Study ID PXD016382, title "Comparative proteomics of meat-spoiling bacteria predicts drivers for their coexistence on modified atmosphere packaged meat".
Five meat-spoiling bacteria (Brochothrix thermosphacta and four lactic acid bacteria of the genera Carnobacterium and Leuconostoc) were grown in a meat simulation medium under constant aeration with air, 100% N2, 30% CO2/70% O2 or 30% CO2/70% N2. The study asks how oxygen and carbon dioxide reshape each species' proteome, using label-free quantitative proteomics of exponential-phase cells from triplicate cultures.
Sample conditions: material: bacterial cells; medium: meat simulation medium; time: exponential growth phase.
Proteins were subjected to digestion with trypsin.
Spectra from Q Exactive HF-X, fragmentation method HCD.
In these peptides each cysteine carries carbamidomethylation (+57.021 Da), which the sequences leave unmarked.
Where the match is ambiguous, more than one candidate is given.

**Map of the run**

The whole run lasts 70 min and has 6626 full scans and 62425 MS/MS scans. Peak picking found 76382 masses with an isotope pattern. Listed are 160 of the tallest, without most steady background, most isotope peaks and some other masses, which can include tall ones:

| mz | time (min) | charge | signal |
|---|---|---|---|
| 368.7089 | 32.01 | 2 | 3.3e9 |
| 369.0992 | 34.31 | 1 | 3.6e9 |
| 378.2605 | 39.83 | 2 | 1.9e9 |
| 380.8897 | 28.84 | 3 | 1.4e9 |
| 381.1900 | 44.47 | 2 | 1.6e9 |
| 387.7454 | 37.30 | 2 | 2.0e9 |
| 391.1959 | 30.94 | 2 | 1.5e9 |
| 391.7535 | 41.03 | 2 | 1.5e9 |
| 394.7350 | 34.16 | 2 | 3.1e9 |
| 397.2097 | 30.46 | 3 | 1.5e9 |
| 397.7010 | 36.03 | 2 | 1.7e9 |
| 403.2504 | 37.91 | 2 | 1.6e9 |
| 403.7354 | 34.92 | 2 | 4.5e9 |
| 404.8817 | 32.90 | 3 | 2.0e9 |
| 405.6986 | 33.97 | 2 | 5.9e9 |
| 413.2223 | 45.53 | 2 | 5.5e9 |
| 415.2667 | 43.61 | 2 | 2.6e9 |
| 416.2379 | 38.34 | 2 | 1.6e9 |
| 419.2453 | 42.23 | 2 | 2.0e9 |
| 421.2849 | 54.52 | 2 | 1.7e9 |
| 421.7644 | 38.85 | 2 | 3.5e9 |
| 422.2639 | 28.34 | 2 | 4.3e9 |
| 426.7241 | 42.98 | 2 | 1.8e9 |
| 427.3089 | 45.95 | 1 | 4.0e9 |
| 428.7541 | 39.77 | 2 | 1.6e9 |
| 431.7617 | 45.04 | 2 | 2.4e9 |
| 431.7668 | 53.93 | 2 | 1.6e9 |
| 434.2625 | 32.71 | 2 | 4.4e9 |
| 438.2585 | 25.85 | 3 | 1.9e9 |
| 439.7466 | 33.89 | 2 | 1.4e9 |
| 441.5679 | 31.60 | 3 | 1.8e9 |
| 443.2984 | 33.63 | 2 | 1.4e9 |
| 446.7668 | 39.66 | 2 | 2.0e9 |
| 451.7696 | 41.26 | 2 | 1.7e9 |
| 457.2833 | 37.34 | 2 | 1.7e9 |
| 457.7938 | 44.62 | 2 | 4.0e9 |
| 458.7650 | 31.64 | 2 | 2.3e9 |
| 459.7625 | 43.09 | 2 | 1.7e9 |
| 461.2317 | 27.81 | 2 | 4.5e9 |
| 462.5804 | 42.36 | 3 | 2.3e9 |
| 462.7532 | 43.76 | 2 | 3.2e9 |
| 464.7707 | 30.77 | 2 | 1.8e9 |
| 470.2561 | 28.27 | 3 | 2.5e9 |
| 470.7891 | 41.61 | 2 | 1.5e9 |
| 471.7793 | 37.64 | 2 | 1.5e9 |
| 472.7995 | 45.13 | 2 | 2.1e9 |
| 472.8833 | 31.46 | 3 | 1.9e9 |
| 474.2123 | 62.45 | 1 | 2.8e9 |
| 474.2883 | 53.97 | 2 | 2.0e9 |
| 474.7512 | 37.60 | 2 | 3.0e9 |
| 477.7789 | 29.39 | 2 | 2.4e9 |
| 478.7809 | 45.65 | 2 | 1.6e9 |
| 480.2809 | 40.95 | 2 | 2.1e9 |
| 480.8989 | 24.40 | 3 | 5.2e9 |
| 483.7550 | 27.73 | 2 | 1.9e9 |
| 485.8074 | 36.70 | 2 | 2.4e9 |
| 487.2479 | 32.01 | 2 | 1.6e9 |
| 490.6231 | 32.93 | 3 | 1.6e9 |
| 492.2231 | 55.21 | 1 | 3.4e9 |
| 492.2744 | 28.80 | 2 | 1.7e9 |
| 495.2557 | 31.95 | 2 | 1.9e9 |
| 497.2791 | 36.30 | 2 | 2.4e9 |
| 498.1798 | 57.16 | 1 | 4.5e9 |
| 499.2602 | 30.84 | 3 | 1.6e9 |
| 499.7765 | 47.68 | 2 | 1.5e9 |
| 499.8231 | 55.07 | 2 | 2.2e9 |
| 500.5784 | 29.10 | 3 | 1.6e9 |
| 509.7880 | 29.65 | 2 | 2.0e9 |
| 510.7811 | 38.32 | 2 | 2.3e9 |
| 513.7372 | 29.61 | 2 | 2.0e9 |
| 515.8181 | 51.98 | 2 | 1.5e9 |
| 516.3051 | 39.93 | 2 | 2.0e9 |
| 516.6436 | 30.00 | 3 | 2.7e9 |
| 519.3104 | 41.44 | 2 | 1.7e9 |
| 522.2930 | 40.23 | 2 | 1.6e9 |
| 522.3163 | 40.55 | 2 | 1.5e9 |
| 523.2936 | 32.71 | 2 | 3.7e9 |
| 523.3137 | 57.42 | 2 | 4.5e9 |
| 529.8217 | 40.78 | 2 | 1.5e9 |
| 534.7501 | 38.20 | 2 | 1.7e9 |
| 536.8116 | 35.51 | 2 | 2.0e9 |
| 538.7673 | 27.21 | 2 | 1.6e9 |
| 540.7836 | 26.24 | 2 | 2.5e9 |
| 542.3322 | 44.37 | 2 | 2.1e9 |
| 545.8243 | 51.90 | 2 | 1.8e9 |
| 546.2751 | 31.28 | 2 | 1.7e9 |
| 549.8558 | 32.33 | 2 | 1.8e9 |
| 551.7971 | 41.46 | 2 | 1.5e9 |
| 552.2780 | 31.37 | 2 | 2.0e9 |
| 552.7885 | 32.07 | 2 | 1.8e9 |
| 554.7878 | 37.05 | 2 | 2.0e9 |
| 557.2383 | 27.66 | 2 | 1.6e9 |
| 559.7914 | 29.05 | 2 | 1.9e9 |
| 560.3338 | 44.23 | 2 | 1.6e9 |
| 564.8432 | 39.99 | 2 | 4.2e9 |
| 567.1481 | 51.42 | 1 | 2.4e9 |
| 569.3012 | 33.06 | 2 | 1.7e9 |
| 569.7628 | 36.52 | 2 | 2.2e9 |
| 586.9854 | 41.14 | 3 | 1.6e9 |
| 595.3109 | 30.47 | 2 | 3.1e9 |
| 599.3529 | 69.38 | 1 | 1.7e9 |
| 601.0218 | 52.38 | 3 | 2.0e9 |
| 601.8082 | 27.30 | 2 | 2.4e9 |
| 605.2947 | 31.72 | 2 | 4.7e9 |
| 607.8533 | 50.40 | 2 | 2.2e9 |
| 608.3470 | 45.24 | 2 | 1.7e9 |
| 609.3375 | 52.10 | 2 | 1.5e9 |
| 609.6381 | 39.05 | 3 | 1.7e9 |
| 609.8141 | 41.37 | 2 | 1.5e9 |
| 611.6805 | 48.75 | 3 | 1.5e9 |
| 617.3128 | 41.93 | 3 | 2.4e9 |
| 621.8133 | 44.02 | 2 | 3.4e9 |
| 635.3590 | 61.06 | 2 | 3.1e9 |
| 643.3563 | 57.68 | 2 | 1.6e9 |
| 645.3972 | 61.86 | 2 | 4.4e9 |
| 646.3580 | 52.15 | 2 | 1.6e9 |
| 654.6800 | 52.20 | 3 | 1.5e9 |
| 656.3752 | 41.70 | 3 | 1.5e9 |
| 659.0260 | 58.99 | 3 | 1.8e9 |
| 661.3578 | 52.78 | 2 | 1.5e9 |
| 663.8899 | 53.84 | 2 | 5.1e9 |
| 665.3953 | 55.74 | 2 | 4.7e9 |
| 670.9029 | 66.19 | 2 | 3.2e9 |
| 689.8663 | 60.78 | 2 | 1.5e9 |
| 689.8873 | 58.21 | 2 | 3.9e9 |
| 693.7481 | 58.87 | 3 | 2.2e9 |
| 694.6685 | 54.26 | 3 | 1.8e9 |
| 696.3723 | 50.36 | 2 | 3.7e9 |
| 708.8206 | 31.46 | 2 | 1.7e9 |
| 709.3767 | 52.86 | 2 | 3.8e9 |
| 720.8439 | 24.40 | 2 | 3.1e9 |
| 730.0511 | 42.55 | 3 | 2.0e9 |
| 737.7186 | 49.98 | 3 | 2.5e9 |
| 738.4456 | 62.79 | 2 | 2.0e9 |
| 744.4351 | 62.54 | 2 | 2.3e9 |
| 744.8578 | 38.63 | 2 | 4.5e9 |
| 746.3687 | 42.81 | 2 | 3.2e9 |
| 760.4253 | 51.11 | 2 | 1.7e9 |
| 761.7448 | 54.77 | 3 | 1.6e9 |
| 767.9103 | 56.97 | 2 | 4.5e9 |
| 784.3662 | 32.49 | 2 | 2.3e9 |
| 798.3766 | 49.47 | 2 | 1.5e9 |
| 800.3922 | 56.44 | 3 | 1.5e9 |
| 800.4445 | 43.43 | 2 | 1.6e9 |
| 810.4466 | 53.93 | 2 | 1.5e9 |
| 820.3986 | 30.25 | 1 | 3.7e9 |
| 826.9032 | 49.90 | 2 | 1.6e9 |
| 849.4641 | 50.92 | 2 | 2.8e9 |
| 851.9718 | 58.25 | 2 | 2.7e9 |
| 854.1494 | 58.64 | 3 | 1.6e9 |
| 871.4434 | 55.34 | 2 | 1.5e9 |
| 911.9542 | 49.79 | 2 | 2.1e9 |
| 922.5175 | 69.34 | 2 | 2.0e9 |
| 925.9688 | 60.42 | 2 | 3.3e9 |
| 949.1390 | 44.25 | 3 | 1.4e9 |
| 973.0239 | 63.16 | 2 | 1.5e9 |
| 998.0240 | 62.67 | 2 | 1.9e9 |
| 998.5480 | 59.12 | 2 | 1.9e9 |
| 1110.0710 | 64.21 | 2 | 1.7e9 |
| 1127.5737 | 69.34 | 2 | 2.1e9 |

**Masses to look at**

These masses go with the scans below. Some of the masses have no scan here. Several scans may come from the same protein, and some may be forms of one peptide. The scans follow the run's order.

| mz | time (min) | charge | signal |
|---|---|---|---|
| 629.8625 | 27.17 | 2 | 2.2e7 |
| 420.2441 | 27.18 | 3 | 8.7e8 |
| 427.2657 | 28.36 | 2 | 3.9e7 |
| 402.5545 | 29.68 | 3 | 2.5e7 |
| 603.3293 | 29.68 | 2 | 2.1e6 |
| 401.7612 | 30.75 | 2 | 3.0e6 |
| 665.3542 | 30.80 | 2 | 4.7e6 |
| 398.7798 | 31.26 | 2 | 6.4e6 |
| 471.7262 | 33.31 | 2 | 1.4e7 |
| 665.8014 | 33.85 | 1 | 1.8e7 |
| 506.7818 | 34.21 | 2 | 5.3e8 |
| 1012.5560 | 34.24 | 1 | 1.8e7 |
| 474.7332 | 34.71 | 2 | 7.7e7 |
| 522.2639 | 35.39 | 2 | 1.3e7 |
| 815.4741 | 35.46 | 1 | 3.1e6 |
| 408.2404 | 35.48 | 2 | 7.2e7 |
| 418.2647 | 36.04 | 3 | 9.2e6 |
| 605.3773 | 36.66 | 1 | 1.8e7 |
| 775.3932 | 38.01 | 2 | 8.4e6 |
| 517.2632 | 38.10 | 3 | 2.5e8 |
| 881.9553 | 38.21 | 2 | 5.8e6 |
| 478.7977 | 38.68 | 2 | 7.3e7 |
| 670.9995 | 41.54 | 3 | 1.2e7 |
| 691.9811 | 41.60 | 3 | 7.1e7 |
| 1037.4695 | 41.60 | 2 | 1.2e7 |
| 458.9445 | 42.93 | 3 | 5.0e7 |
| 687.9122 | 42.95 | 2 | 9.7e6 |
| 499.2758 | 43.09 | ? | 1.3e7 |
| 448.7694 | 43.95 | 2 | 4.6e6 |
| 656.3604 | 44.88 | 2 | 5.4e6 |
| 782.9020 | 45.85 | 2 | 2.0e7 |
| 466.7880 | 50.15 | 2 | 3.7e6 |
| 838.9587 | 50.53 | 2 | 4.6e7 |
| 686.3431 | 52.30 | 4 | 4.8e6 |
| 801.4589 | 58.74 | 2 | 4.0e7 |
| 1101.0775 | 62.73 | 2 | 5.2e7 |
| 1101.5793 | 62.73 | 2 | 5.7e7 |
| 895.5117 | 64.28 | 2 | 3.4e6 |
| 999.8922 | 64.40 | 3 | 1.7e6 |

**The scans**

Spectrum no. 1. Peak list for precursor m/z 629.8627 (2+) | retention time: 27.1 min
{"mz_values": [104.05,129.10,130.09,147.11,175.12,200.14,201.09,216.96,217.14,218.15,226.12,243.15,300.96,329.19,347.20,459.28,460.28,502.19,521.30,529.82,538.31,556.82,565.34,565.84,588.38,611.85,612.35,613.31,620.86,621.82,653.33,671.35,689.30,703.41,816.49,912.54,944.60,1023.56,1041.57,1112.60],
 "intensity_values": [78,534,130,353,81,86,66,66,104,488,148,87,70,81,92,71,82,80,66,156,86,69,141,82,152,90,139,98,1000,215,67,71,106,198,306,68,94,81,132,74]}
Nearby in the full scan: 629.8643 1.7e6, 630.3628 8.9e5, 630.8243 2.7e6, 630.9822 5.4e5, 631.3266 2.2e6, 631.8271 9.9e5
Interpretation: EANKLDKLEAK (prob. 0.99)
Peaks accounted for:
ion	m/z
y1-H2O	129.10
y1-NH3	130.09
y1	147.11
y2-H2O	200.14
b2	201.09
y2	218.15
internal NK	243.15
y3-H2O	329.19
y3	347.20
y4	460.28
y9-NH3^2	521.30
y9^2	529.82
b5-H2O	538.31
b10^2	556.82
y10^2	565.34
y5	588.38
parent-H2O^2	620.86
b6-H2O	653.33
b6	671.35
y6	703.41
y7	816.49
b8	912.54
y8	944.60
b9-H2O	1023.56
b9	1041.57
b10	1112.60

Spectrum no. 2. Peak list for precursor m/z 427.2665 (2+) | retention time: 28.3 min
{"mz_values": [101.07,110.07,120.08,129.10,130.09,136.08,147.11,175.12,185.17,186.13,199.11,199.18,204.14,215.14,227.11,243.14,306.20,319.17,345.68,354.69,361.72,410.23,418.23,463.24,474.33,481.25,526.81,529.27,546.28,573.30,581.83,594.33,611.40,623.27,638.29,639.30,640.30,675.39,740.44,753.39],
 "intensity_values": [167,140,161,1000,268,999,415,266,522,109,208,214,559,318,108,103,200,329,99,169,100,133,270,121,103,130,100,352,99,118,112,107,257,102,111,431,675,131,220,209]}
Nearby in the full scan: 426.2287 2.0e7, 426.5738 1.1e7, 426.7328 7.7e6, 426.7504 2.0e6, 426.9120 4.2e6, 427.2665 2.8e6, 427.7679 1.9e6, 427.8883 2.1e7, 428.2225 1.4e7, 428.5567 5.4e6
Interpretation: IEHTIIK (prob. 0.99)
Peaks accounted for:
ion	m/z
imm H	110.07
y1-H2O	129.10
y1-NH3	130.09
y1	147.11
a2	215.14
b2	243.14
y5^2	306.20
y6-H2O^2	361.72
b4-H2O	463.24
y4	474.33
b4	481.25
b5	594.33
y5	611.40
y6	740.44

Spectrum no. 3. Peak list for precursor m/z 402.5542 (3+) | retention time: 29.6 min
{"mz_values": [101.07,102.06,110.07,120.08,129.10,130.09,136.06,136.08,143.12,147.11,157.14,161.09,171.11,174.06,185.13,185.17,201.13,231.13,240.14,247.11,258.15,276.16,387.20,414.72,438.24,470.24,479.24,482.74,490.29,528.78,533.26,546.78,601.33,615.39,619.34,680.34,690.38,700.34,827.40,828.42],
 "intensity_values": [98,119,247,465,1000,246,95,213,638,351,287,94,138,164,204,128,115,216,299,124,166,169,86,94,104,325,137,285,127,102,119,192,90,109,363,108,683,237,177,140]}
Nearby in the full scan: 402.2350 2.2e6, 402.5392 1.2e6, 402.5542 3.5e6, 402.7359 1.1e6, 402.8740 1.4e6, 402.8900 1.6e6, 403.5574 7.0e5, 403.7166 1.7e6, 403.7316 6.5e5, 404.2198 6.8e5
Interpretation: IKHFFEQEK (prob. 0.99)
Peaks accounted for:
ion	m/z
imm Q	101.07
imm E	102.06
imm H	110.07
imm F	120.08
y1-H2O	129.10
y1-NH3	130.09
y1	147.11
y2-H2O	258.15
y2	276.16
y3-NH3	387.20
y7^2	482.74
y4	533.26
y8^2	546.78
y5	680.34
y6	827.40

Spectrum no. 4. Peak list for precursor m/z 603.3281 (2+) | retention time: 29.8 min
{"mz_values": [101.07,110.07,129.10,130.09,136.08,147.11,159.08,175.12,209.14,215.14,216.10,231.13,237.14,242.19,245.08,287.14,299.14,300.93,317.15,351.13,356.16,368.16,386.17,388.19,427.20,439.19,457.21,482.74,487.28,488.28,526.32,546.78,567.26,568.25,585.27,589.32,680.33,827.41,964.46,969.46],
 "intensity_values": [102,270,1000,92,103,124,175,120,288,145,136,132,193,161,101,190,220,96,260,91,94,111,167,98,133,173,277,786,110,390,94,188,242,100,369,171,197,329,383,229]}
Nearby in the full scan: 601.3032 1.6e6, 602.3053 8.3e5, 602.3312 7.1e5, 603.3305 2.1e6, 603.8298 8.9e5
The same neutral mass as scan 3, at another charge and at about the same time. The peaks in common include scan 3's y1, y5, y6, y7^2 and y8^2.
Interpretation: IKHFFEQEK (prob. 0.99)
Peaks accounted for:
ion	m/z
imm Q	101.07
imm H	110.07
y1-H2O	129.10
y1-NH3	130.09
y1	147.11
b2	242.19
y7^2	482.74
b4	526.32
y8^2	546.78
y5	680.33
y6	827.41
y7	964.46

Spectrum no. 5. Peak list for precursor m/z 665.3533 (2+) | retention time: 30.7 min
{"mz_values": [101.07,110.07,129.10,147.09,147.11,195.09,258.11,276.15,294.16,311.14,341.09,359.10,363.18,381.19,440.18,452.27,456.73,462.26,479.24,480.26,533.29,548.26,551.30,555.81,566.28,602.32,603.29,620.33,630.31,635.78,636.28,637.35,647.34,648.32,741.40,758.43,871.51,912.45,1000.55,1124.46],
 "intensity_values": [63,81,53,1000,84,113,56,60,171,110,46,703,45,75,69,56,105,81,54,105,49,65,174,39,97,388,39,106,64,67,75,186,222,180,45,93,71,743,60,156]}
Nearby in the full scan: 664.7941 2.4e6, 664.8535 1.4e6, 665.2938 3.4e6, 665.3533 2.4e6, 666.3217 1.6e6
Interpretation: EAQEIQNQIQK via the M+1 peak (prob. 0.80)
Peaks accounted for:
ion	m/z
y1	147.11
b3-H2O	311.14
b4-H2O	440.18
y9-H2O^2	555.81
y6-NH3	741.40
y6	758.43
y7	871.51
y8	1000.55

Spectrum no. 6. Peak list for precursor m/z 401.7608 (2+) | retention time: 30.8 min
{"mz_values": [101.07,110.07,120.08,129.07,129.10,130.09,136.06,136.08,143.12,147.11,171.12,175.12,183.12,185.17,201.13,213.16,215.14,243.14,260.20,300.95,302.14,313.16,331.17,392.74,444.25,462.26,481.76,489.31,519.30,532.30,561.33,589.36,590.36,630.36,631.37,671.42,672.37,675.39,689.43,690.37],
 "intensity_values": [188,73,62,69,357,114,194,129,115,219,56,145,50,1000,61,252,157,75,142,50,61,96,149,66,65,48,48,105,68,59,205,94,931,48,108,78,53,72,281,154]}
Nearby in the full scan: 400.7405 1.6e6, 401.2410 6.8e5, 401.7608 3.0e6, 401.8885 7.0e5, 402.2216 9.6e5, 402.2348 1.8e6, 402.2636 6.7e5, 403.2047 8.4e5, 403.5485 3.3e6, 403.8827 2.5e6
Interpretation: IVTTQIK (prob. 0.99)
Peaks accounted for:
ion	m/z
imm Q	101.07
y1-H2O	129.10
y1-NH3	130.09
y1	147.11
internal VT-H2O	183.12
a2	185.17
internal VT	201.13
b2	213.16
y2	260.20
internal TTQ-H2O	313.16
internal TTQ	331.17
internal TTQI	444.25
y4	489.31
y5	590.36
y6-H2O	671.42
y6	689.43

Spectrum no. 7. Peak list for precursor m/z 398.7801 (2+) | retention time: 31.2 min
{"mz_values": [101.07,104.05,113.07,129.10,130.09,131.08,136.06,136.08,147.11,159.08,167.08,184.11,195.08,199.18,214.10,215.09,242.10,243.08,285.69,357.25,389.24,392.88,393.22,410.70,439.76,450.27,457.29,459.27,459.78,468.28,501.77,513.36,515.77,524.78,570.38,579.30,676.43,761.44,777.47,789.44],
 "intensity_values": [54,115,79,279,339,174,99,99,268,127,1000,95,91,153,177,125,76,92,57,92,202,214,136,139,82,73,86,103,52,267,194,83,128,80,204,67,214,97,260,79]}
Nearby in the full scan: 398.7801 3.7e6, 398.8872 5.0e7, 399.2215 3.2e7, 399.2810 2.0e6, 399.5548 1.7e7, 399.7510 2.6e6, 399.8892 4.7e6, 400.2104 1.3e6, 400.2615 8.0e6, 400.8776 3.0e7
Interpretation: LILGKPR (prob. 0.35)
Peaks accounted for:
ion	m/z
a2	199.18
y5^2	285.69
y4	457.29
y5	570.38

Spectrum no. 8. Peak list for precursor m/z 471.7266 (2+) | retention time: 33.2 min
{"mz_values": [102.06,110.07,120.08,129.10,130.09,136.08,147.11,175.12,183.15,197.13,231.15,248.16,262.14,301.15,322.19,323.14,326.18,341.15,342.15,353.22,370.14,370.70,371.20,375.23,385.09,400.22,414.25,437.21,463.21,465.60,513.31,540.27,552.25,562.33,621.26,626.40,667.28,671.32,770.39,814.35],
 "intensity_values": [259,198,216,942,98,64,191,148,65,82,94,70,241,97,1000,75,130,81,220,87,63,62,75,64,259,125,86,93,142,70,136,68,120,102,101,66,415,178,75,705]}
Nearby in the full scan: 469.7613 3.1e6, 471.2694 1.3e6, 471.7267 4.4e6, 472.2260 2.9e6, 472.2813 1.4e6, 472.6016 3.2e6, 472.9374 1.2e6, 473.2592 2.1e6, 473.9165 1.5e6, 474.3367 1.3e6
Interpretation: KFDDDFR (prob. 0.99)
Peaks accounted for:
ion	m/z
imm F	120.08
y1	175.12
y2	322.19
y3	437.21
parent-NH3^2	463.21
y4	552.25
b5	621.26
y5	667.28
y6	814.35

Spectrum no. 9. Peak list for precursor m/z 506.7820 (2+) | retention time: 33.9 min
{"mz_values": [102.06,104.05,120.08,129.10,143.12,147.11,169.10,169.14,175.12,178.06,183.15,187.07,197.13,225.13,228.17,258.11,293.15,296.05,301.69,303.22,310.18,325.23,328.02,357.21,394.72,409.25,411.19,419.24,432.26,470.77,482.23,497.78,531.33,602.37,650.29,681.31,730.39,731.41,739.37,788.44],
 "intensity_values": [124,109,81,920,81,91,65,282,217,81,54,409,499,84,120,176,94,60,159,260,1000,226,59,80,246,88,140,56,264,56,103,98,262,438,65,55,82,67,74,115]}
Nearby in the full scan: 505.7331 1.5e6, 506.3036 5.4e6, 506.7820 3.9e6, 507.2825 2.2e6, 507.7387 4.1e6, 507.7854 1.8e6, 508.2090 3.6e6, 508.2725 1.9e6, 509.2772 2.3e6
Interpretation: [Gln->pyro-Glu]-QIGEAVEKR (prob. 0.99)
Peaks accounted for:
ion	m/z
imm E	102.06
y1	175.12
internal GE	187.07
a2	197.13
b2	225.13
internal GEA	258.11
y5^2	301.69
y2	303.22
y6-H2O^2	357.21
y7^2	394.72
b4	411.19
y3	432.26
b5	482.23
parent-H2O^2	497.78
y4	531.33
y5	602.37
y7	788.44

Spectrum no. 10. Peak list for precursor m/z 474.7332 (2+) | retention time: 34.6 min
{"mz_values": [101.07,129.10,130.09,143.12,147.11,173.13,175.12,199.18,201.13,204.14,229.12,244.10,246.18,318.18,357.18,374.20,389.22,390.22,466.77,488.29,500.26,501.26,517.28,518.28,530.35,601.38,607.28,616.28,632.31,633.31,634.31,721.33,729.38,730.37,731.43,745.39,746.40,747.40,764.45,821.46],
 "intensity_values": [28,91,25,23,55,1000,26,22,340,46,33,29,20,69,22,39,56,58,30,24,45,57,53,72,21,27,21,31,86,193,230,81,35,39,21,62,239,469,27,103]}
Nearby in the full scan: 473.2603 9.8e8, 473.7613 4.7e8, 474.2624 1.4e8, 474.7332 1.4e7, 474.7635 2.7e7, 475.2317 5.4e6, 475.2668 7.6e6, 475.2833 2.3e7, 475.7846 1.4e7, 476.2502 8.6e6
Interpretation: GGLNDDMVK (prob. 0.90)
Peaks accounted for:
ion	m/z
y1-H2O	129.10
y1-NH3	130.09
y1	147.11
y2	246.18
y5	607.28
y6	721.33

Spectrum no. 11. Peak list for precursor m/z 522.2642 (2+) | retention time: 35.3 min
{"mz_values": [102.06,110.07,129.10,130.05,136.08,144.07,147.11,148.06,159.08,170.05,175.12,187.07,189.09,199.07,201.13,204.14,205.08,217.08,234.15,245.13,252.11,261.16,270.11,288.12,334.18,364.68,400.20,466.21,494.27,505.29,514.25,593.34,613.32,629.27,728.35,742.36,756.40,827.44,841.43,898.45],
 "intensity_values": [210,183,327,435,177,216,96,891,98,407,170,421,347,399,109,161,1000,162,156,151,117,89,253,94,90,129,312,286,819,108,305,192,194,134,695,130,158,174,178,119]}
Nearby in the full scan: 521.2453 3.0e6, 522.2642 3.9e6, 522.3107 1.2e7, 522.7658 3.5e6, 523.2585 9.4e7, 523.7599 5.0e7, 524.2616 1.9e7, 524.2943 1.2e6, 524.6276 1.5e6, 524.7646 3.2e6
Interpretation: DTAYVPYSK (prob. 0.99)
Peaks accounted for:
ion	m/z
y1-H2O	129.10
imm Y	136.08
y1	147.11
a2	189.09
b2-H2O	199.07
b2	217.08
y2	234.15
b3-H2O	270.11
b3	288.12
y4	494.27
y5	593.34
y6	756.40
y7	827.44
Looks chimeric with: VYHNVDLGE (2+), giving y1 148.06, y2 205.08, b3 400.20, b4 514.25, b5 613.32, b6 728.35, b7 841.43, b8 898.45

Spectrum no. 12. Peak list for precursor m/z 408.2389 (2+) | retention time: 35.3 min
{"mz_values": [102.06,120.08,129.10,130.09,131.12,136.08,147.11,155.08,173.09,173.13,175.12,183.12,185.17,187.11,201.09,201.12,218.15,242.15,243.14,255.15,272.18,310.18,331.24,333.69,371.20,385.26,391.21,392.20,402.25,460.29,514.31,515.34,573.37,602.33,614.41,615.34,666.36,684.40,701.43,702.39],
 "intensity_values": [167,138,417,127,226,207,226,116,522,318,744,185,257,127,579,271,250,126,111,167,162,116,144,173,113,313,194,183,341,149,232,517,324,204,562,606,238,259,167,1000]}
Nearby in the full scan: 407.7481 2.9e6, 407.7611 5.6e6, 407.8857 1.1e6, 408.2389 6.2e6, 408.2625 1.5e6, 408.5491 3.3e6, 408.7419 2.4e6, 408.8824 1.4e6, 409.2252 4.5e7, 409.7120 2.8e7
Interpretation: ISTELPR (prob. 0.98)
Peaks accounted for:
ion	m/z
imm E	102.06
a2	173.13
y1	175.12
b2-H2O	183.12
b2	201.12
y2-NH3	255.15
y2	272.18
y3	385.26
y4	514.31
y6	702.39
Looks chimeric with: LQEIIAK (2+), giving y1 147.11, y2 218.15, b2 242.15, y3 331.24, b3 371.20, y5 573.37, y6 701.43

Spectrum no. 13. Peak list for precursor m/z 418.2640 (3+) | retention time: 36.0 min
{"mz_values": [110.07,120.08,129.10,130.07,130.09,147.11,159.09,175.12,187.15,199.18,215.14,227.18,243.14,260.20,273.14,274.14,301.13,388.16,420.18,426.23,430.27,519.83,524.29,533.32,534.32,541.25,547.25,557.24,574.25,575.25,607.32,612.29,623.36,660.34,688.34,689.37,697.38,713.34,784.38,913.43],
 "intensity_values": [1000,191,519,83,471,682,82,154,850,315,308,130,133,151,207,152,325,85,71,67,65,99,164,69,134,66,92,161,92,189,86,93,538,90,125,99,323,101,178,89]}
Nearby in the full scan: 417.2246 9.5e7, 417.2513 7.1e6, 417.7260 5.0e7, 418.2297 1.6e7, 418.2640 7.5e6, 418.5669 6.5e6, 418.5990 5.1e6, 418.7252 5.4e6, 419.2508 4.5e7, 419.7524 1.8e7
Interpretation: TLGKIEHTIIK (prob. 0.90)
Peaks accounted for:
ion	m/z
imm H	110.07
y1-H2O	129.10
y1-NH3	130.09
y1	147.11
y3^2	187.15
internal II-CO	199.18
b2	215.14
internal II	227.18
internal IE	243.14
y2	260.20
y9^2	519.83

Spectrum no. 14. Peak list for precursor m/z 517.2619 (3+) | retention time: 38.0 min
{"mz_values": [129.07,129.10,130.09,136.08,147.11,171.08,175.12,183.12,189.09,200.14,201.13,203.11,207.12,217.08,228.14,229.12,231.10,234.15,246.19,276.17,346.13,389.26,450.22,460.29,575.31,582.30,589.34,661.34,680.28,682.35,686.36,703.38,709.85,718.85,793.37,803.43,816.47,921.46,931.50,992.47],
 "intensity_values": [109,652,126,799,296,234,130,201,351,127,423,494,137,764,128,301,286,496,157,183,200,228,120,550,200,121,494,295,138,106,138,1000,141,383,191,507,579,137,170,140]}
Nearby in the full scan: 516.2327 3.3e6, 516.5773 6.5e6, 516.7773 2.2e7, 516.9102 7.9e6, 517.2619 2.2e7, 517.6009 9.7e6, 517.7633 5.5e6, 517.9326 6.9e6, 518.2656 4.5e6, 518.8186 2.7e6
Interpretation: LDGTLEKLDDTDSK (prob. 0.90)
Peaks accounted for:
ion	m/z
y1-H2O	129.10
y1-NH3	130.09
y1	147.11
a2	201.13
b2	229.12
y2	234.15
y4	450.22
y10^2	582.30
y12^2	661.34
y6	680.28
y13-H2O^2	709.85
y13^2	718.85
y7	793.37
y8	921.46
Looks chimeric with: TDLNEALTR (2+), giving y1 175.12, b2 217.08, y2 276.17, y3 389.26, y4 460.29, y5 589.34, y6 703.38, y7 816.47, y8 931.50

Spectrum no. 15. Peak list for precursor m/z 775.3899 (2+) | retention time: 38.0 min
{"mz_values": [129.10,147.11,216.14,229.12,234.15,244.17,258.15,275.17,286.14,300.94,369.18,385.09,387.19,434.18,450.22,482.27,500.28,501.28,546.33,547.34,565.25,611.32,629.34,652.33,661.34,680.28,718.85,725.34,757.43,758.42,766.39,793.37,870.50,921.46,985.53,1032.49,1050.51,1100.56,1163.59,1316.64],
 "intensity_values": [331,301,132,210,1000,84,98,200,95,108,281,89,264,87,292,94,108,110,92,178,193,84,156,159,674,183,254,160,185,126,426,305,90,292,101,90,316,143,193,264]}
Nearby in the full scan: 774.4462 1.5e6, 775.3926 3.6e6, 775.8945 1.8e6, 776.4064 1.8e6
The same neutral mass as scan 14, at another charge and at about the same time. The peaks in common include that scan's y1, y2, y4, y6, y7, y8, y12^2 and y13^2.
Interpretation: LDGTLEKLDDTDSK (prob. 0.90)
Peaks accounted for:
ion	m/z
y1-H2O	129.10
y1	147.11
y2-H2O	216.14
b2	229.12
y2	234.15
a3	258.15
b3	286.14
b4-H2O	369.18
b4	387.19
y4	450.22
b5-H2O	482.27
b5	500.28
y5	565.25
y12-H2O^2	652.33
y12^2	661.34
y6	680.28
y13^2	718.85
parent-H2O^2	766.39
y7	793.37
b8	870.50
y8	921.46
b9	985.53
y9-H2O	1032.49
y9	1050.51
b10	1100.56
y10	1163.59
b12	1316.64

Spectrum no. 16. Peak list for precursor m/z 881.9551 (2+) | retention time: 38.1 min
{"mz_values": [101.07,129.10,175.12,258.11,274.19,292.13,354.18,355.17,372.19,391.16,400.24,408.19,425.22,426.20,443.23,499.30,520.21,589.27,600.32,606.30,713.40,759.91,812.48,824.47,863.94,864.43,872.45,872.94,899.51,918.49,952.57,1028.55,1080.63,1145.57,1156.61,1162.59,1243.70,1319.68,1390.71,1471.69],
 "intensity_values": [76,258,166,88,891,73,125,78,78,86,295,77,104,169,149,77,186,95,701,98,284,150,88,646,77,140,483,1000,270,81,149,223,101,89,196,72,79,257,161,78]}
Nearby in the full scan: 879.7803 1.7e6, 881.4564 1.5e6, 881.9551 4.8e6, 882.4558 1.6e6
Interpretation: DFQEYQKPEVVPQR (prob. 0.99)
Peaks accounted for:
ion	m/z
imm Q	101.07
y1	175.12
b3	391.16
y3	400.24
y4	499.30
b4	520.21
y7	824.47
parent-H2O^2	872.94
y8	952.57
y9	1080.63
y10	1243.70
Looks chimeric with: QDKAYQESVLPNDVR (2+), giving y2 274.19, b3 372.19, b4 443.23, y5 600.32, b5 606.30, y6 713.40, y8 899.51, y9 1028.55, y10 1156.61, b10 1162.59, y11 1319.68, y12 1390.71

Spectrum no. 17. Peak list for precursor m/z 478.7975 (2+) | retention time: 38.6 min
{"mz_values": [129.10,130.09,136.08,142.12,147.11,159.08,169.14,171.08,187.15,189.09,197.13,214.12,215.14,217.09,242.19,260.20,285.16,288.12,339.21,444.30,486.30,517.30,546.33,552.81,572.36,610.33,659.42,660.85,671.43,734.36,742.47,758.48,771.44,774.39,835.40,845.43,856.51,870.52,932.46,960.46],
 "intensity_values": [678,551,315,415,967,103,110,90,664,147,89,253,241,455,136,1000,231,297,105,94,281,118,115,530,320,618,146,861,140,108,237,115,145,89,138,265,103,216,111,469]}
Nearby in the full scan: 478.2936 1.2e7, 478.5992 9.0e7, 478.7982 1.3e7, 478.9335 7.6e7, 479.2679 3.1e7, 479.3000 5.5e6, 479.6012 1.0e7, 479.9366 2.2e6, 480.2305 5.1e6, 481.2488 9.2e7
Interpretation: VNAVQVIGR via the M+1 peak (prob. 0.90)
Peaks accounted for:
ion	m/z
b2	214.12
b3	285.16
y4	444.30
y5	572.36
y6	671.43
y7	742.47
y8	856.51

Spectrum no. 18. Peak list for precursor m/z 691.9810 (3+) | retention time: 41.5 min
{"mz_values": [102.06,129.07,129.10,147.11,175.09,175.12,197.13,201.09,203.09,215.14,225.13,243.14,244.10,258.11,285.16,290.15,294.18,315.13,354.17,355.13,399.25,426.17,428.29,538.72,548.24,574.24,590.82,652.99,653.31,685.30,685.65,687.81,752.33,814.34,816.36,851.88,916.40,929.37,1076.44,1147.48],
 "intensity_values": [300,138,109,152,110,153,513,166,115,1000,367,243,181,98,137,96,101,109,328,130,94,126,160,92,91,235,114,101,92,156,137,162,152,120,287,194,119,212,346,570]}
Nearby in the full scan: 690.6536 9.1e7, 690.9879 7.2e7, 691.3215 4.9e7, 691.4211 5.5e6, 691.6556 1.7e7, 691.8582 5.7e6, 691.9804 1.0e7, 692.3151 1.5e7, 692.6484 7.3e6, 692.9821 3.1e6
Interpretation: EIEAGAENIAFDEHEEDR (prob. 0.99)
Peaks accounted for:
ion	m/z
a1	102.06
internal AG	129.07
y1	175.12
internal EA	201.09
a2	215.14
b2-H2O	225.13
b2	243.14
internal EN	244.10
internal EAG	258.11
y2	290.15
internal AEN	315.13
b3-H2O	354.17
y8^2	538.72
y4	548.24
y9^2	574.24
y5	685.30
y11^2	687.81
y12^2	752.33
y6	814.34
y14^2	816.36
y15^2	851.88
y16^2	916.40
y7	929.37
y8	1076.44
y9	1147.48

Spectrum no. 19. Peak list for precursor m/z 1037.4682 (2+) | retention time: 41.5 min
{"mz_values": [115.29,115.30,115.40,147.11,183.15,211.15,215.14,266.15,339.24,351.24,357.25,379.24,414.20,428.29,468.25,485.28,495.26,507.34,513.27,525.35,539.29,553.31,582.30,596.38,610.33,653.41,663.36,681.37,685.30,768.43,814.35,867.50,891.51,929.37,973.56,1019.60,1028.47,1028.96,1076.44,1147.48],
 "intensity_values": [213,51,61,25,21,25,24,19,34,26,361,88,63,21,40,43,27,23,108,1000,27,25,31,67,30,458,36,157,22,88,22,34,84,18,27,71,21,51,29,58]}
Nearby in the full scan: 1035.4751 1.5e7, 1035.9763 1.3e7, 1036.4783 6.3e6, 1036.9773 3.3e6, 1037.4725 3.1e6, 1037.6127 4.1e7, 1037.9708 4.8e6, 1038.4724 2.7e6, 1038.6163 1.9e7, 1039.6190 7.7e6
Same neutral mass as scan 18, at another charge and at about the same time. Shared peaks include scan 18's y7, y8 and y9.
Interpretation: EIEAGAENIAFDEHEEDR (prob. 0.60)
Peaks accounted for:
ion	m/z
a2	215.14
b8	814.35
y7	929.37
y8	1076.44
y9	1147.48

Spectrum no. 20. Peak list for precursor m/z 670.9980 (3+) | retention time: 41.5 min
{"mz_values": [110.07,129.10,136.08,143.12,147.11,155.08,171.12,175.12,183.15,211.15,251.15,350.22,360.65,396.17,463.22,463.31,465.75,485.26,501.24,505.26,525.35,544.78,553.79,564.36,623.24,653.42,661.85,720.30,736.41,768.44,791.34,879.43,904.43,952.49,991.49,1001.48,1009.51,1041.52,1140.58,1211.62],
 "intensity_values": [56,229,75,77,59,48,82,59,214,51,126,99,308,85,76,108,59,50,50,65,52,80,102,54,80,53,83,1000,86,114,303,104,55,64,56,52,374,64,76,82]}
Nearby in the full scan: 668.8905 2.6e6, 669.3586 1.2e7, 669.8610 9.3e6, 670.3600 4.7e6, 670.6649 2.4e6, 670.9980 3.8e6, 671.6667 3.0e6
Interpretation: HLVITGDTDGPIAPCGACR via the M+1 peak (prob. 0.99)
Peaks accounted for:
ion	m/z
imm H	110.07
internal GP	155.08
y1	175.12
internal PI-CO	183.15
internal PI	211.15
b2	251.15
b3	350.22
y6^2	360.65
y7^2	396.17
y4	463.22
b4	463.31
y9^2	501.24
b10^2	505.26
b11-H2O^2	544.78
b11^2	553.79
b5	564.36
y5	623.24
y6	720.30
b7	736.41
y7	791.34
y8	904.43
b9	952.49
b10-H2O	991.49
y9	1001.48
b10	1009.51

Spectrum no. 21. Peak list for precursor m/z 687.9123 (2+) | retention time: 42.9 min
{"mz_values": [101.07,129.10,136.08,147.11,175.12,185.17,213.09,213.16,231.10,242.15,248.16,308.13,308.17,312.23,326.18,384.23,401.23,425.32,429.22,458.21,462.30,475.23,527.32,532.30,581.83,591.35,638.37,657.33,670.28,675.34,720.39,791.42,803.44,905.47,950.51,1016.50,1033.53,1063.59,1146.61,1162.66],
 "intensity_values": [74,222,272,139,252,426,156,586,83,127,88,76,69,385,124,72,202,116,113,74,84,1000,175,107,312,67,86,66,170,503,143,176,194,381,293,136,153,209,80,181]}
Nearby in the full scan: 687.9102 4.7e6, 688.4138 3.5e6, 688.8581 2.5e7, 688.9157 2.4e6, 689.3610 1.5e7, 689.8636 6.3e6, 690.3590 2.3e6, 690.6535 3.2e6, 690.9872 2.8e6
Interpretation: VIVLFKPSSQEK (prob. 0.99)
Peaks accounted for:
ion	m/z
imm Q	101.07
y1-H2O	129.10
y1	147.11
a2	185.17
b2	213.16
b3	312.23
b4	425.32
y9^2	532.30
y10^2	581.83
y11^2	638.37
y6-H2O	657.33
y6	675.34
y7	803.44
y8	950.51
y9	1063.59
y10	1162.66
Looks chimeric with: ETLQNAEETLTK (2+), giving b2 231.10, y2 248.16, y4 462.30, y5 591.35, y6 720.39, y7 791.42, y8 905.47, y9 1033.53, y10 1146.61

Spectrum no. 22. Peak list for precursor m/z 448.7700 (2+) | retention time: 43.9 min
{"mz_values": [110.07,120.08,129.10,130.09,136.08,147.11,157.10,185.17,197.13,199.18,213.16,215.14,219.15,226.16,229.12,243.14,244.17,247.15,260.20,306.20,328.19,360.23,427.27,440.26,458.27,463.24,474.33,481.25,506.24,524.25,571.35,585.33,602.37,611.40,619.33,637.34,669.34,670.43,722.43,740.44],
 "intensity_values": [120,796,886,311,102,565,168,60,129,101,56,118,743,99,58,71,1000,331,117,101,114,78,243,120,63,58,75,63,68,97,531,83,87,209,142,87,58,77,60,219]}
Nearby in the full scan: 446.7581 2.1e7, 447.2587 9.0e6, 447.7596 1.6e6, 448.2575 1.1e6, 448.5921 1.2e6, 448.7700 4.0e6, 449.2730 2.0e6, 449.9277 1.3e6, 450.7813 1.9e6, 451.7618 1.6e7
Compared with scan 2, the neutral mass is about 43.01 Da heavier. Recurring here: scan 2's y1, y4, y5, y5^2 and y6. Moved by the same mass: that scan's b4 to 524.25, b5 to 637.34.
Interpretation: [Carbamyl]-IEHTIIK (prob. 0.85)
Peaks accounted for:
ion	m/z
imm H	110.07
a1	129.10
y1-NH3	130.09
y1	147.11
b1	157.10
y2	260.20
y5^2	306.20
parent-NH3^2	440.26
y4	474.33
internal EHTI	481.25
b4-H2O	506.24
b4	524.25
y5	611.40
b5-H2O	619.33
b5	637.34
y6-H2O	722.43
y6	740.44

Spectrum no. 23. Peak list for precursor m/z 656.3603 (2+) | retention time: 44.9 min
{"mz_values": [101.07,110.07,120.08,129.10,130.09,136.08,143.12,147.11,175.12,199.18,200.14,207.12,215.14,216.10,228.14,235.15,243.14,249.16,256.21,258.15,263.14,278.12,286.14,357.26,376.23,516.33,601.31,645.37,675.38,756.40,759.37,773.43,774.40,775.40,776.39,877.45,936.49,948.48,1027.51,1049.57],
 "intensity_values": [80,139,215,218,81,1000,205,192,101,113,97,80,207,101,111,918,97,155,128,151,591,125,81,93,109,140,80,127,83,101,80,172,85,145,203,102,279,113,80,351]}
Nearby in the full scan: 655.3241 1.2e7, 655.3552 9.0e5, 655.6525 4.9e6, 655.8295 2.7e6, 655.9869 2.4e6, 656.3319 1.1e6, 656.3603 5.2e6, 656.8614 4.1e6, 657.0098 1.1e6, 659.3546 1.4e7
Interpretation: YVLYQELQQK (prob. 0.99)
Peaks accounted for:
ion	m/z
imm Q	101.07
y1-H2O	129.10
y1-NH3	130.09
imm Y	136.08
y1	147.11
internal EL-CO	215.14
a2	235.15
internal EL	243.14
y2-NH3	258.15
b2	263.14
b3	376.23
y4	516.33
y5	645.37
y6-NH3	756.40
y6	773.43
y7	936.49
y8	1049.57

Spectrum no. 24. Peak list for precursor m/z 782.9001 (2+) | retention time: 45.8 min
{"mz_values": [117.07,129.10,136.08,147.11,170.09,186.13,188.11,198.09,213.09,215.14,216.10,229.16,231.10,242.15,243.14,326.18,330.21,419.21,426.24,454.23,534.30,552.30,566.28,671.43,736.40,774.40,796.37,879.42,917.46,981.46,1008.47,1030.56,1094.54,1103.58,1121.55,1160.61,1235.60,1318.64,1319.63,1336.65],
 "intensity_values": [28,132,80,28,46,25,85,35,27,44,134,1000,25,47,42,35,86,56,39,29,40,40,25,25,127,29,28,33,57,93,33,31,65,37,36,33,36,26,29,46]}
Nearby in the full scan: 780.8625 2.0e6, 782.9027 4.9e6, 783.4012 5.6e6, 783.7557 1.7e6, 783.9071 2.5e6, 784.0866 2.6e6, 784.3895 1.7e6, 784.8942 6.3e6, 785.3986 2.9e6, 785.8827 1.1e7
Interpretation: LEKYTEDELNTPI (prob. 0.99)
Peaks accounted for:
ion	m/z
imm Y	136.08
internal NT-CO	188.11
internal NT-H2O	198.09
internal TE-H2O	213.09
a2	215.14
internal NT	216.10
y2	229.16
internal TE	231.10
b2	243.14
y3	330.21
y4-H2O	426.24
b4	534.30
parent-NH3^2	774.40
b7	879.42
b8	1008.47
b9	1121.55
b10	1235.60
b11-H2O	1318.64
b11-NH3	1319.63
b11	1336.65

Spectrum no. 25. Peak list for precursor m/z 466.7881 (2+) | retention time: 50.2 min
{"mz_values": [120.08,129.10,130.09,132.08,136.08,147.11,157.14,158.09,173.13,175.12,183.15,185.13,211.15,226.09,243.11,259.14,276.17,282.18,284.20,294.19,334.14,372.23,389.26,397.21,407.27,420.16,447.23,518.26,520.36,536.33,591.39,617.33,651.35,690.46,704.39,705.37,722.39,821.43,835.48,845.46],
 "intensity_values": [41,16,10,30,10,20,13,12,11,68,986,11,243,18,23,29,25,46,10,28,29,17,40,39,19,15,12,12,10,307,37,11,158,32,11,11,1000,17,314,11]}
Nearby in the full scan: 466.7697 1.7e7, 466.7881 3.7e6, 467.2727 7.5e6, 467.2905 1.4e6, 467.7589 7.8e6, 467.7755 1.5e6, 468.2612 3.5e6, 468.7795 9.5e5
Interpretation: NQVALLFK (prob. 0.90)
Peaks accounted for:
ion	m/z
imm F	120.08
y1-H2O	129.10
y1-NH3	130.09
y1	147.11
b2-NH3	226.09
b2	243.11
y2	294.19
y3	407.27
y4	520.36
y5	591.39
y6	690.46

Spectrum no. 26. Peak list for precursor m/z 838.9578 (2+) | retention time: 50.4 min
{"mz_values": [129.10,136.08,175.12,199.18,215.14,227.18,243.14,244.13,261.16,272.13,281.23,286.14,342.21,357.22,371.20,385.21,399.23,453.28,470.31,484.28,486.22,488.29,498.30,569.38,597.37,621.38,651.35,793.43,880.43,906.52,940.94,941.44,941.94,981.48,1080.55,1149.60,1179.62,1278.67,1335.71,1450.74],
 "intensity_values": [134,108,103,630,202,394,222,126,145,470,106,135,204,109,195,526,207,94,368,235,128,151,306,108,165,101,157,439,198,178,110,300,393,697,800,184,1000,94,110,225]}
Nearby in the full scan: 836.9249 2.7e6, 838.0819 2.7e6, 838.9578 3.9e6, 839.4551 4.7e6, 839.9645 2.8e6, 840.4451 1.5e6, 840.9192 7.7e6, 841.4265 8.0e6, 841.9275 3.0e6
Interpretation: LLDGVVVTNDYNLNK (prob. 0.99)
Peaks accounted for:
ion	m/z
y1-H2O	129.10
imm Y	136.08
a2	199.18
b2	227.18
y2-NH3	244.13
y2	261.16
internal DGV	272.13
internal LDG	286.14
b3	342.21
y3-NH3	357.22
internal DGVV	371.20
internal LDGV	385.21
b4	399.23
y4	488.29
b5	498.30
a6	569.38
b6	597.37
y5	651.35
y7	880.43
y8	981.48
y9	1080.55
y10	1179.62
y12	1335.71
y13	1450.74

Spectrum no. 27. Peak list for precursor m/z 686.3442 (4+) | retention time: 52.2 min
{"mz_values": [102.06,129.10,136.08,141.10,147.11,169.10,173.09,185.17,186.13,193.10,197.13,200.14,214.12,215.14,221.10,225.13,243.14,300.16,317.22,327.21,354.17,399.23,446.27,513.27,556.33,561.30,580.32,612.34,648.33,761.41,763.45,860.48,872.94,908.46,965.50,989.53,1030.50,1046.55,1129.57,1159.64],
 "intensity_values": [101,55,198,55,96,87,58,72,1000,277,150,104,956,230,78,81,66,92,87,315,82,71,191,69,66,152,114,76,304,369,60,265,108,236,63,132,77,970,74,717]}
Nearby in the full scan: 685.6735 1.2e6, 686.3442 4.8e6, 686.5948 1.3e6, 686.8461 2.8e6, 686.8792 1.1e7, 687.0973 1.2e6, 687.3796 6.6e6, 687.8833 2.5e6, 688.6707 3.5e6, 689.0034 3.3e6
Against scan 18, this peptide measures about 668.43 Da heavier. Shared peaks include scan 18's b2. Shifted by that mass, divided by the ion's charge: that scan's y8^2 to 872.94 (y15^2 here), y9^2 to 908.46 (y16^2 here).
Interpretation: EIEAGAENIAFDEHEEDRIVASIGK (prob. 0.60)
Peaks accounted for:
ion	m/z
a1	102.06
y1-H2O	129.10
y1	147.11
y2-H2O	186.13
a2	215.14
b2-H2O	225.13
b2	243.14
y3	317.22
b3-H2O	354.17
y15^2	872.94
y16^2	908.46

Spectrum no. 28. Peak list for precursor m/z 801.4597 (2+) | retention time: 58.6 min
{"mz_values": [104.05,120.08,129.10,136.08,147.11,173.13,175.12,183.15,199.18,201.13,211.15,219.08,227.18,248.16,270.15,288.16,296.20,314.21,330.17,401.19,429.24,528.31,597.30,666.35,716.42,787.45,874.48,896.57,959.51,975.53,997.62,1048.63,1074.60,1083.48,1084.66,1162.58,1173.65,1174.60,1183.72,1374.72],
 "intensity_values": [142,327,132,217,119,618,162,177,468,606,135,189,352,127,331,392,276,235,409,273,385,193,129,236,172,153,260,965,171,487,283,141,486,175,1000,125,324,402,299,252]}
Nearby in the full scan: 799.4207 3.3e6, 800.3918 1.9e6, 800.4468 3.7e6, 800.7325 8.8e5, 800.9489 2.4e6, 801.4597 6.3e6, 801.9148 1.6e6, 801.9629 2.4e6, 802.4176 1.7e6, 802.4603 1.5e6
Interpretation: SIEVVVTSALQTAAGR (prob. 0.99)
Peaks accounted for:
ion	m/z
a2	173.13
y1	175.12
b2	201.13
internal VTS-H2O	270.15
internal VTS	288.16
b3	330.17
b4	429.24
b5	528.31
y7	716.42
y8	787.45
y9	874.48
y10	975.53
y11	1074.60

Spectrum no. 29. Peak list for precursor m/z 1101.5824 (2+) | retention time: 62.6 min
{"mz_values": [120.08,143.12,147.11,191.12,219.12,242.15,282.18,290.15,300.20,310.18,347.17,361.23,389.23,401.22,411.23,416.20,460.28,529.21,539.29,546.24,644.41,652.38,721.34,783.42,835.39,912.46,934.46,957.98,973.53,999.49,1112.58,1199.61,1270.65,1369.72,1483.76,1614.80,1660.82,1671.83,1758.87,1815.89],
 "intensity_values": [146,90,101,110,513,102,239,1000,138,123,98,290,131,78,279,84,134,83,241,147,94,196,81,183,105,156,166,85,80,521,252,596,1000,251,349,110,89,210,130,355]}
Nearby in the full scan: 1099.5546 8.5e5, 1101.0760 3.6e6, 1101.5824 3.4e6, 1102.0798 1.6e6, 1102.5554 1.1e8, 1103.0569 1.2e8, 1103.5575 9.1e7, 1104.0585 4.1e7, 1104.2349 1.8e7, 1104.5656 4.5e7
Interpretation: VSLLQNTDEEVDDVALALEK via the M+1 peak (prob. 0.90)
Peaks accounted for:
ion	m/z
y1	147.11
b3-H2O	282.18
b3	300.20
y4	460.28
y6	644.41
y9	973.53
y15	1660.82

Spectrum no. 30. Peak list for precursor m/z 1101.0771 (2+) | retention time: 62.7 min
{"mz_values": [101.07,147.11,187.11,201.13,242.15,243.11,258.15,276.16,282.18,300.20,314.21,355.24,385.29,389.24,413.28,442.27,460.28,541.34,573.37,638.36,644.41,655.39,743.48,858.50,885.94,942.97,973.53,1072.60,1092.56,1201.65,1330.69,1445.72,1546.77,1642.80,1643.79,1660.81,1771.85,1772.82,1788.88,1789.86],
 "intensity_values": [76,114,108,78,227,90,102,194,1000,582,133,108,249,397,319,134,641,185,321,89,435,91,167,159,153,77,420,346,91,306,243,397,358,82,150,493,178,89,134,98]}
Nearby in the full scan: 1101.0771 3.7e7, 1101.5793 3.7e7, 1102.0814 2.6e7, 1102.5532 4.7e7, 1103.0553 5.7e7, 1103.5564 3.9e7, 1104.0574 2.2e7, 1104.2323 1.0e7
Interpretation: VSLLQNTDEEVDDVALALEK (prob. 0.99)
Peaks accounted for:
ion	m/z
imm Q	101.07
y1	147.11
b2	187.11
internal SL	201.13
internal LQ	242.15
internal QN	243.11
y2-H2O	258.15
y2	276.16
b3-H2O	282.18
b3	300.20
internal SLL	314.21
internal LLQ	355.24
a4	385.29
y3	389.24
b4	413.28
y4-H2O	442.27
y4	460.28
b5	541.34
y5	573.37
b6-NH3	638.36
y6	644.41
b6	655.39
y7	743.48
y8	858.50
y16-H2O^2	885.94
y17-NH3^2	942.97
y9	973.53
y10	1072.60
parent-NH3^2	1092.56
y11	1201.65
y12	1330.69
y13	1445.72
y14	1546.77
y15-H2O	1642.80
y15-NH3	1643.79
y15	1660.81
y16-NH3	1771.85
y16	1788.88

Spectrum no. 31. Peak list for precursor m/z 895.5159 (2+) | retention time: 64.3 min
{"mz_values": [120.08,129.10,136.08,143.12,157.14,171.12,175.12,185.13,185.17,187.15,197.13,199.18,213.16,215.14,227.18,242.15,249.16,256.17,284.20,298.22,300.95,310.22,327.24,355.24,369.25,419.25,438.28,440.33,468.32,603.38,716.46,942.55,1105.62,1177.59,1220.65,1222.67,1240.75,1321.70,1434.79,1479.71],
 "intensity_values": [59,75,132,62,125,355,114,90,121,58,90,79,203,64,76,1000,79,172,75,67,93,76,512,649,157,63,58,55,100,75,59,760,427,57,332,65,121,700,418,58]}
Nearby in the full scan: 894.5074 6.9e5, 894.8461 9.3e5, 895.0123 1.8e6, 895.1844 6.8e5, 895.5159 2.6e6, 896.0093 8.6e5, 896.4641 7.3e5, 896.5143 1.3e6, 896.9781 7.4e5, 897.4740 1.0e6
Interpretation: VAAIITDYPEIALMIR via the M+1 peak (prob. 0.99)
Peaks accounted for:
ion	m/z
imm Y	136.08
a2	143.12
internal AI-CO	157.14
b2	171.12
y1	175.12
internal AI	185.13
internal IT-CO	187.15
internal IT-H2O	197.13
internal II-CO	199.18
internal IT	215.14
internal II	227.18
b3	242.15
internal AAI	256.17
internal AII	298.22
a4	327.24
b4	355.24
internal AAII	369.25
y3	419.25
a5	440.33
b5	468.32
y5	603.38
y6	716.46
y8	942.55
y9	1105.62
y10	1220.65
y11	1321.70
y12	1434.79

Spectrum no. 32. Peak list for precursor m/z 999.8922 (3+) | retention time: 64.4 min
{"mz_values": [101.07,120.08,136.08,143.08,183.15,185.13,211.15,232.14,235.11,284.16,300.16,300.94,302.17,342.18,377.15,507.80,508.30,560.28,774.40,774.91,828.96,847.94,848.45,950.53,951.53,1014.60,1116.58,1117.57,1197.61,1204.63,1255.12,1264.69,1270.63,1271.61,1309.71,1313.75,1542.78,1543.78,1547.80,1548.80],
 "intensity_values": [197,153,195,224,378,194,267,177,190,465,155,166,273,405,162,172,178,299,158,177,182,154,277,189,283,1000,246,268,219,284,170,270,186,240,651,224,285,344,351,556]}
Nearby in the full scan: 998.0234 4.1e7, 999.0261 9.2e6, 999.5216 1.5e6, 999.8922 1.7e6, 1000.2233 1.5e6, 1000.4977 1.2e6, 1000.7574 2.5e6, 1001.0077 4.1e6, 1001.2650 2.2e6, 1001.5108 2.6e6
Interpretation: no reliable match

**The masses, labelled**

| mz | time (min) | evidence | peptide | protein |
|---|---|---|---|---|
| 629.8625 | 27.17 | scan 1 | EANKLDKLEAK | Uncharacterized protein (A0AAW9JUH6) |
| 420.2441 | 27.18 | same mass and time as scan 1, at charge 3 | EANKLDKLEAK | Uncharacterized protein (A0AAW9JUH6) |
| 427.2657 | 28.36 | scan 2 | IEHTIIK | Uncharacterized protein (A0AAW9JUH6) |
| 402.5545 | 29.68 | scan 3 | IKHFFEQEK | Uncharacterized protein (A0AAW9JUH6) |
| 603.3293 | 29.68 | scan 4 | IKHFFEQEK | Uncharacterized protein (A0AAW9JUH6) |
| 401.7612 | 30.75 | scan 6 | IVTTQIK | AAA family ATPase (A0AAW9JU43) |
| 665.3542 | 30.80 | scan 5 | EAQEIQNQIQK via the M+1 peak (uncertain) | AAA family ATPase (A0AAW9JU43), if the peptide is right |
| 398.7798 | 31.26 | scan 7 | LILGKPR (only a guess) | Glycerophosphodiester phosphodiesterase (A0AAW9JNQ1), if the peptide is right |
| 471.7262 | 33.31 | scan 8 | KFDDDFR | PIN/TRAM domain-containing protein (A0AAW9KBI3) |
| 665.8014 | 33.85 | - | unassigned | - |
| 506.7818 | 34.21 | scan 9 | [Gln->pyro-Glu]-QIGEAVEKR | yhbY |
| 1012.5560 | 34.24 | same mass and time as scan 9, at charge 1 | [Gln->pyro-Glu]-QIGEAVEKR | yhbY |
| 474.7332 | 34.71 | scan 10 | GGLNDDMVK | yhbY |
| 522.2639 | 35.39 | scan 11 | DTAYVPYSK | Cytidine deaminase (A0AAW9JTE7) |
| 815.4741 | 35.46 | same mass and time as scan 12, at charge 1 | ISTELPR | yhbY |
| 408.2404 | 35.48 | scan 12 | ISTELPR | yhbY |
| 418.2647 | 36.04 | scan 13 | TLGKIEHTIIK | Uncharacterized protein (A0AAW9JUH6) |
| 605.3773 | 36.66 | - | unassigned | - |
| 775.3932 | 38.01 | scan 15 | LDGTLEKLDDTDSK | Uncharacterized protein (A0AAW9JUH6) |
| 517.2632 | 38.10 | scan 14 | LDGTLEKLDDTDSK | Uncharacterized protein (A0AAW9JUH6) |
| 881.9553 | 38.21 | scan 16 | DFQEYQKPEVVPQR | AAA family ATPase (A0AAW9JU43) |
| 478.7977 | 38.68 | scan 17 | VNAVQVIGR via the M+1 peak | yhbY |
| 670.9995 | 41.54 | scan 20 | HLVITGDTDGPIAPCGACR via the M+1 peak | Cytidine deaminase (A0AAW9JTE7) |
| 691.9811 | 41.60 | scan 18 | EIEAGAENIAFDEHEEDR | Uncharacterized protein (A0AAW9JUH6) |
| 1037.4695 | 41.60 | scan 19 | EIEAGAENIAFDEHEEDR (uncertain) | Uncharacterized protein (A0AAW9JUH6), if the peptide is right |
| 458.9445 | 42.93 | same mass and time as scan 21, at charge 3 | VIVLFKPSSQEK | yhbY |
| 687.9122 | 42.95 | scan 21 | VIVLFKPSSQEK | yhbY |
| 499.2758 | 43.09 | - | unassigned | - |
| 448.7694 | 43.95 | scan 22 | [Carbamyl]-IEHTIIK | Uncharacterized protein (A0AAW9JUH6) |
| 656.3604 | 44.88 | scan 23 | YVLYQELQQK | AAA family ATPase (A0AAW9JU43) |
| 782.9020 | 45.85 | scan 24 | LEKYTEDELNTPI | Uncharacterized protein (A0AAW9JUH6) |
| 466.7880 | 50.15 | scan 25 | NQVALLFK | Glycerophosphodiester phosphodiesterase (A0AAW9JNQ1) |
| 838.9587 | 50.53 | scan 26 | LLDGVVVTNDYNLNK | PIN/TRAM domain-containing protein (A0AAW9KBI3) |
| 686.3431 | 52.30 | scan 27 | EIEAGAENIAFDEHEEDRIVASIGK (uncertain) | Uncharacterized protein (A0AAW9JUH6), if the peptide is right |
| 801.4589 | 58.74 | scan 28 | SIEVVVTSALQTAAGR | PIN/TRAM domain-containing protein (A0AAW9KBI3) |
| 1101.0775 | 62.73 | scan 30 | VSLLQNTDEEVDDVALALEK | yhbY |
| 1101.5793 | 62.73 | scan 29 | VSLLQNTDEEVDDVALALEK via the M+1 peak | yhbY |
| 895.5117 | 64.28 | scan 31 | VAAIITDYPEIALMIR via the M+1 peak | Glycerophosphodiester phosphodiesterase (A0AAW9JNQ1) |
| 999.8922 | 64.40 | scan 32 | unassigned | - |

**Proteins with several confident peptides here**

- Scans 1, 2, 3, 4, 13, 14, 15, 18, 22 and 24: 7 peptides of Uncharacterized protein (RAK27_00525, A0AAW9JUH6). These scans cover residues 11-21, 36-44, 55-83, 95-108 and 132-144 of its 144 residues. Scans 19 and 27 may belong here too.
- Scans 6, 16 and 23: 3 peptides of AAA family ATPase (RAK27_15585, A0AAW9JU43). These scans cover residues 284-290, 423-436 and 691-700 of its 935 residues. Scan 5 may belong here too.
- Scans 8, 26 and 28: 3 peptides of PIN/TRAM domain-containing protein (RAK27_12740, A0AAW9KBI3). These scans cover residues 160-166, 260-274 and 339-354 of its 371 residues.
- Scans 9, 10, 12, 17, 21, 29 and 30: 6 peptides of Ribosome assembly RNA-binding protein YhbY (yhbY, A0AAW9K685). These scans cover residues 27-44, 49-68, 72-92 and 96-102 of its 105 residues.
- Scans 11 and 20: 2 peptides of Cytidine deaminase (RAK27_09350, A0AAW9JTE7). These scans cover residues 18-26 and 75-93 of its 133 residues.
- Scans 25 and 31: 2 peptides of Glycerophosphodiester phosphodiesterase (RAK27_06235, A0AAW9JNQ1). These scans cover residues 160-167 and 224-239 of its 246 residues. Scan 7 may belong here too.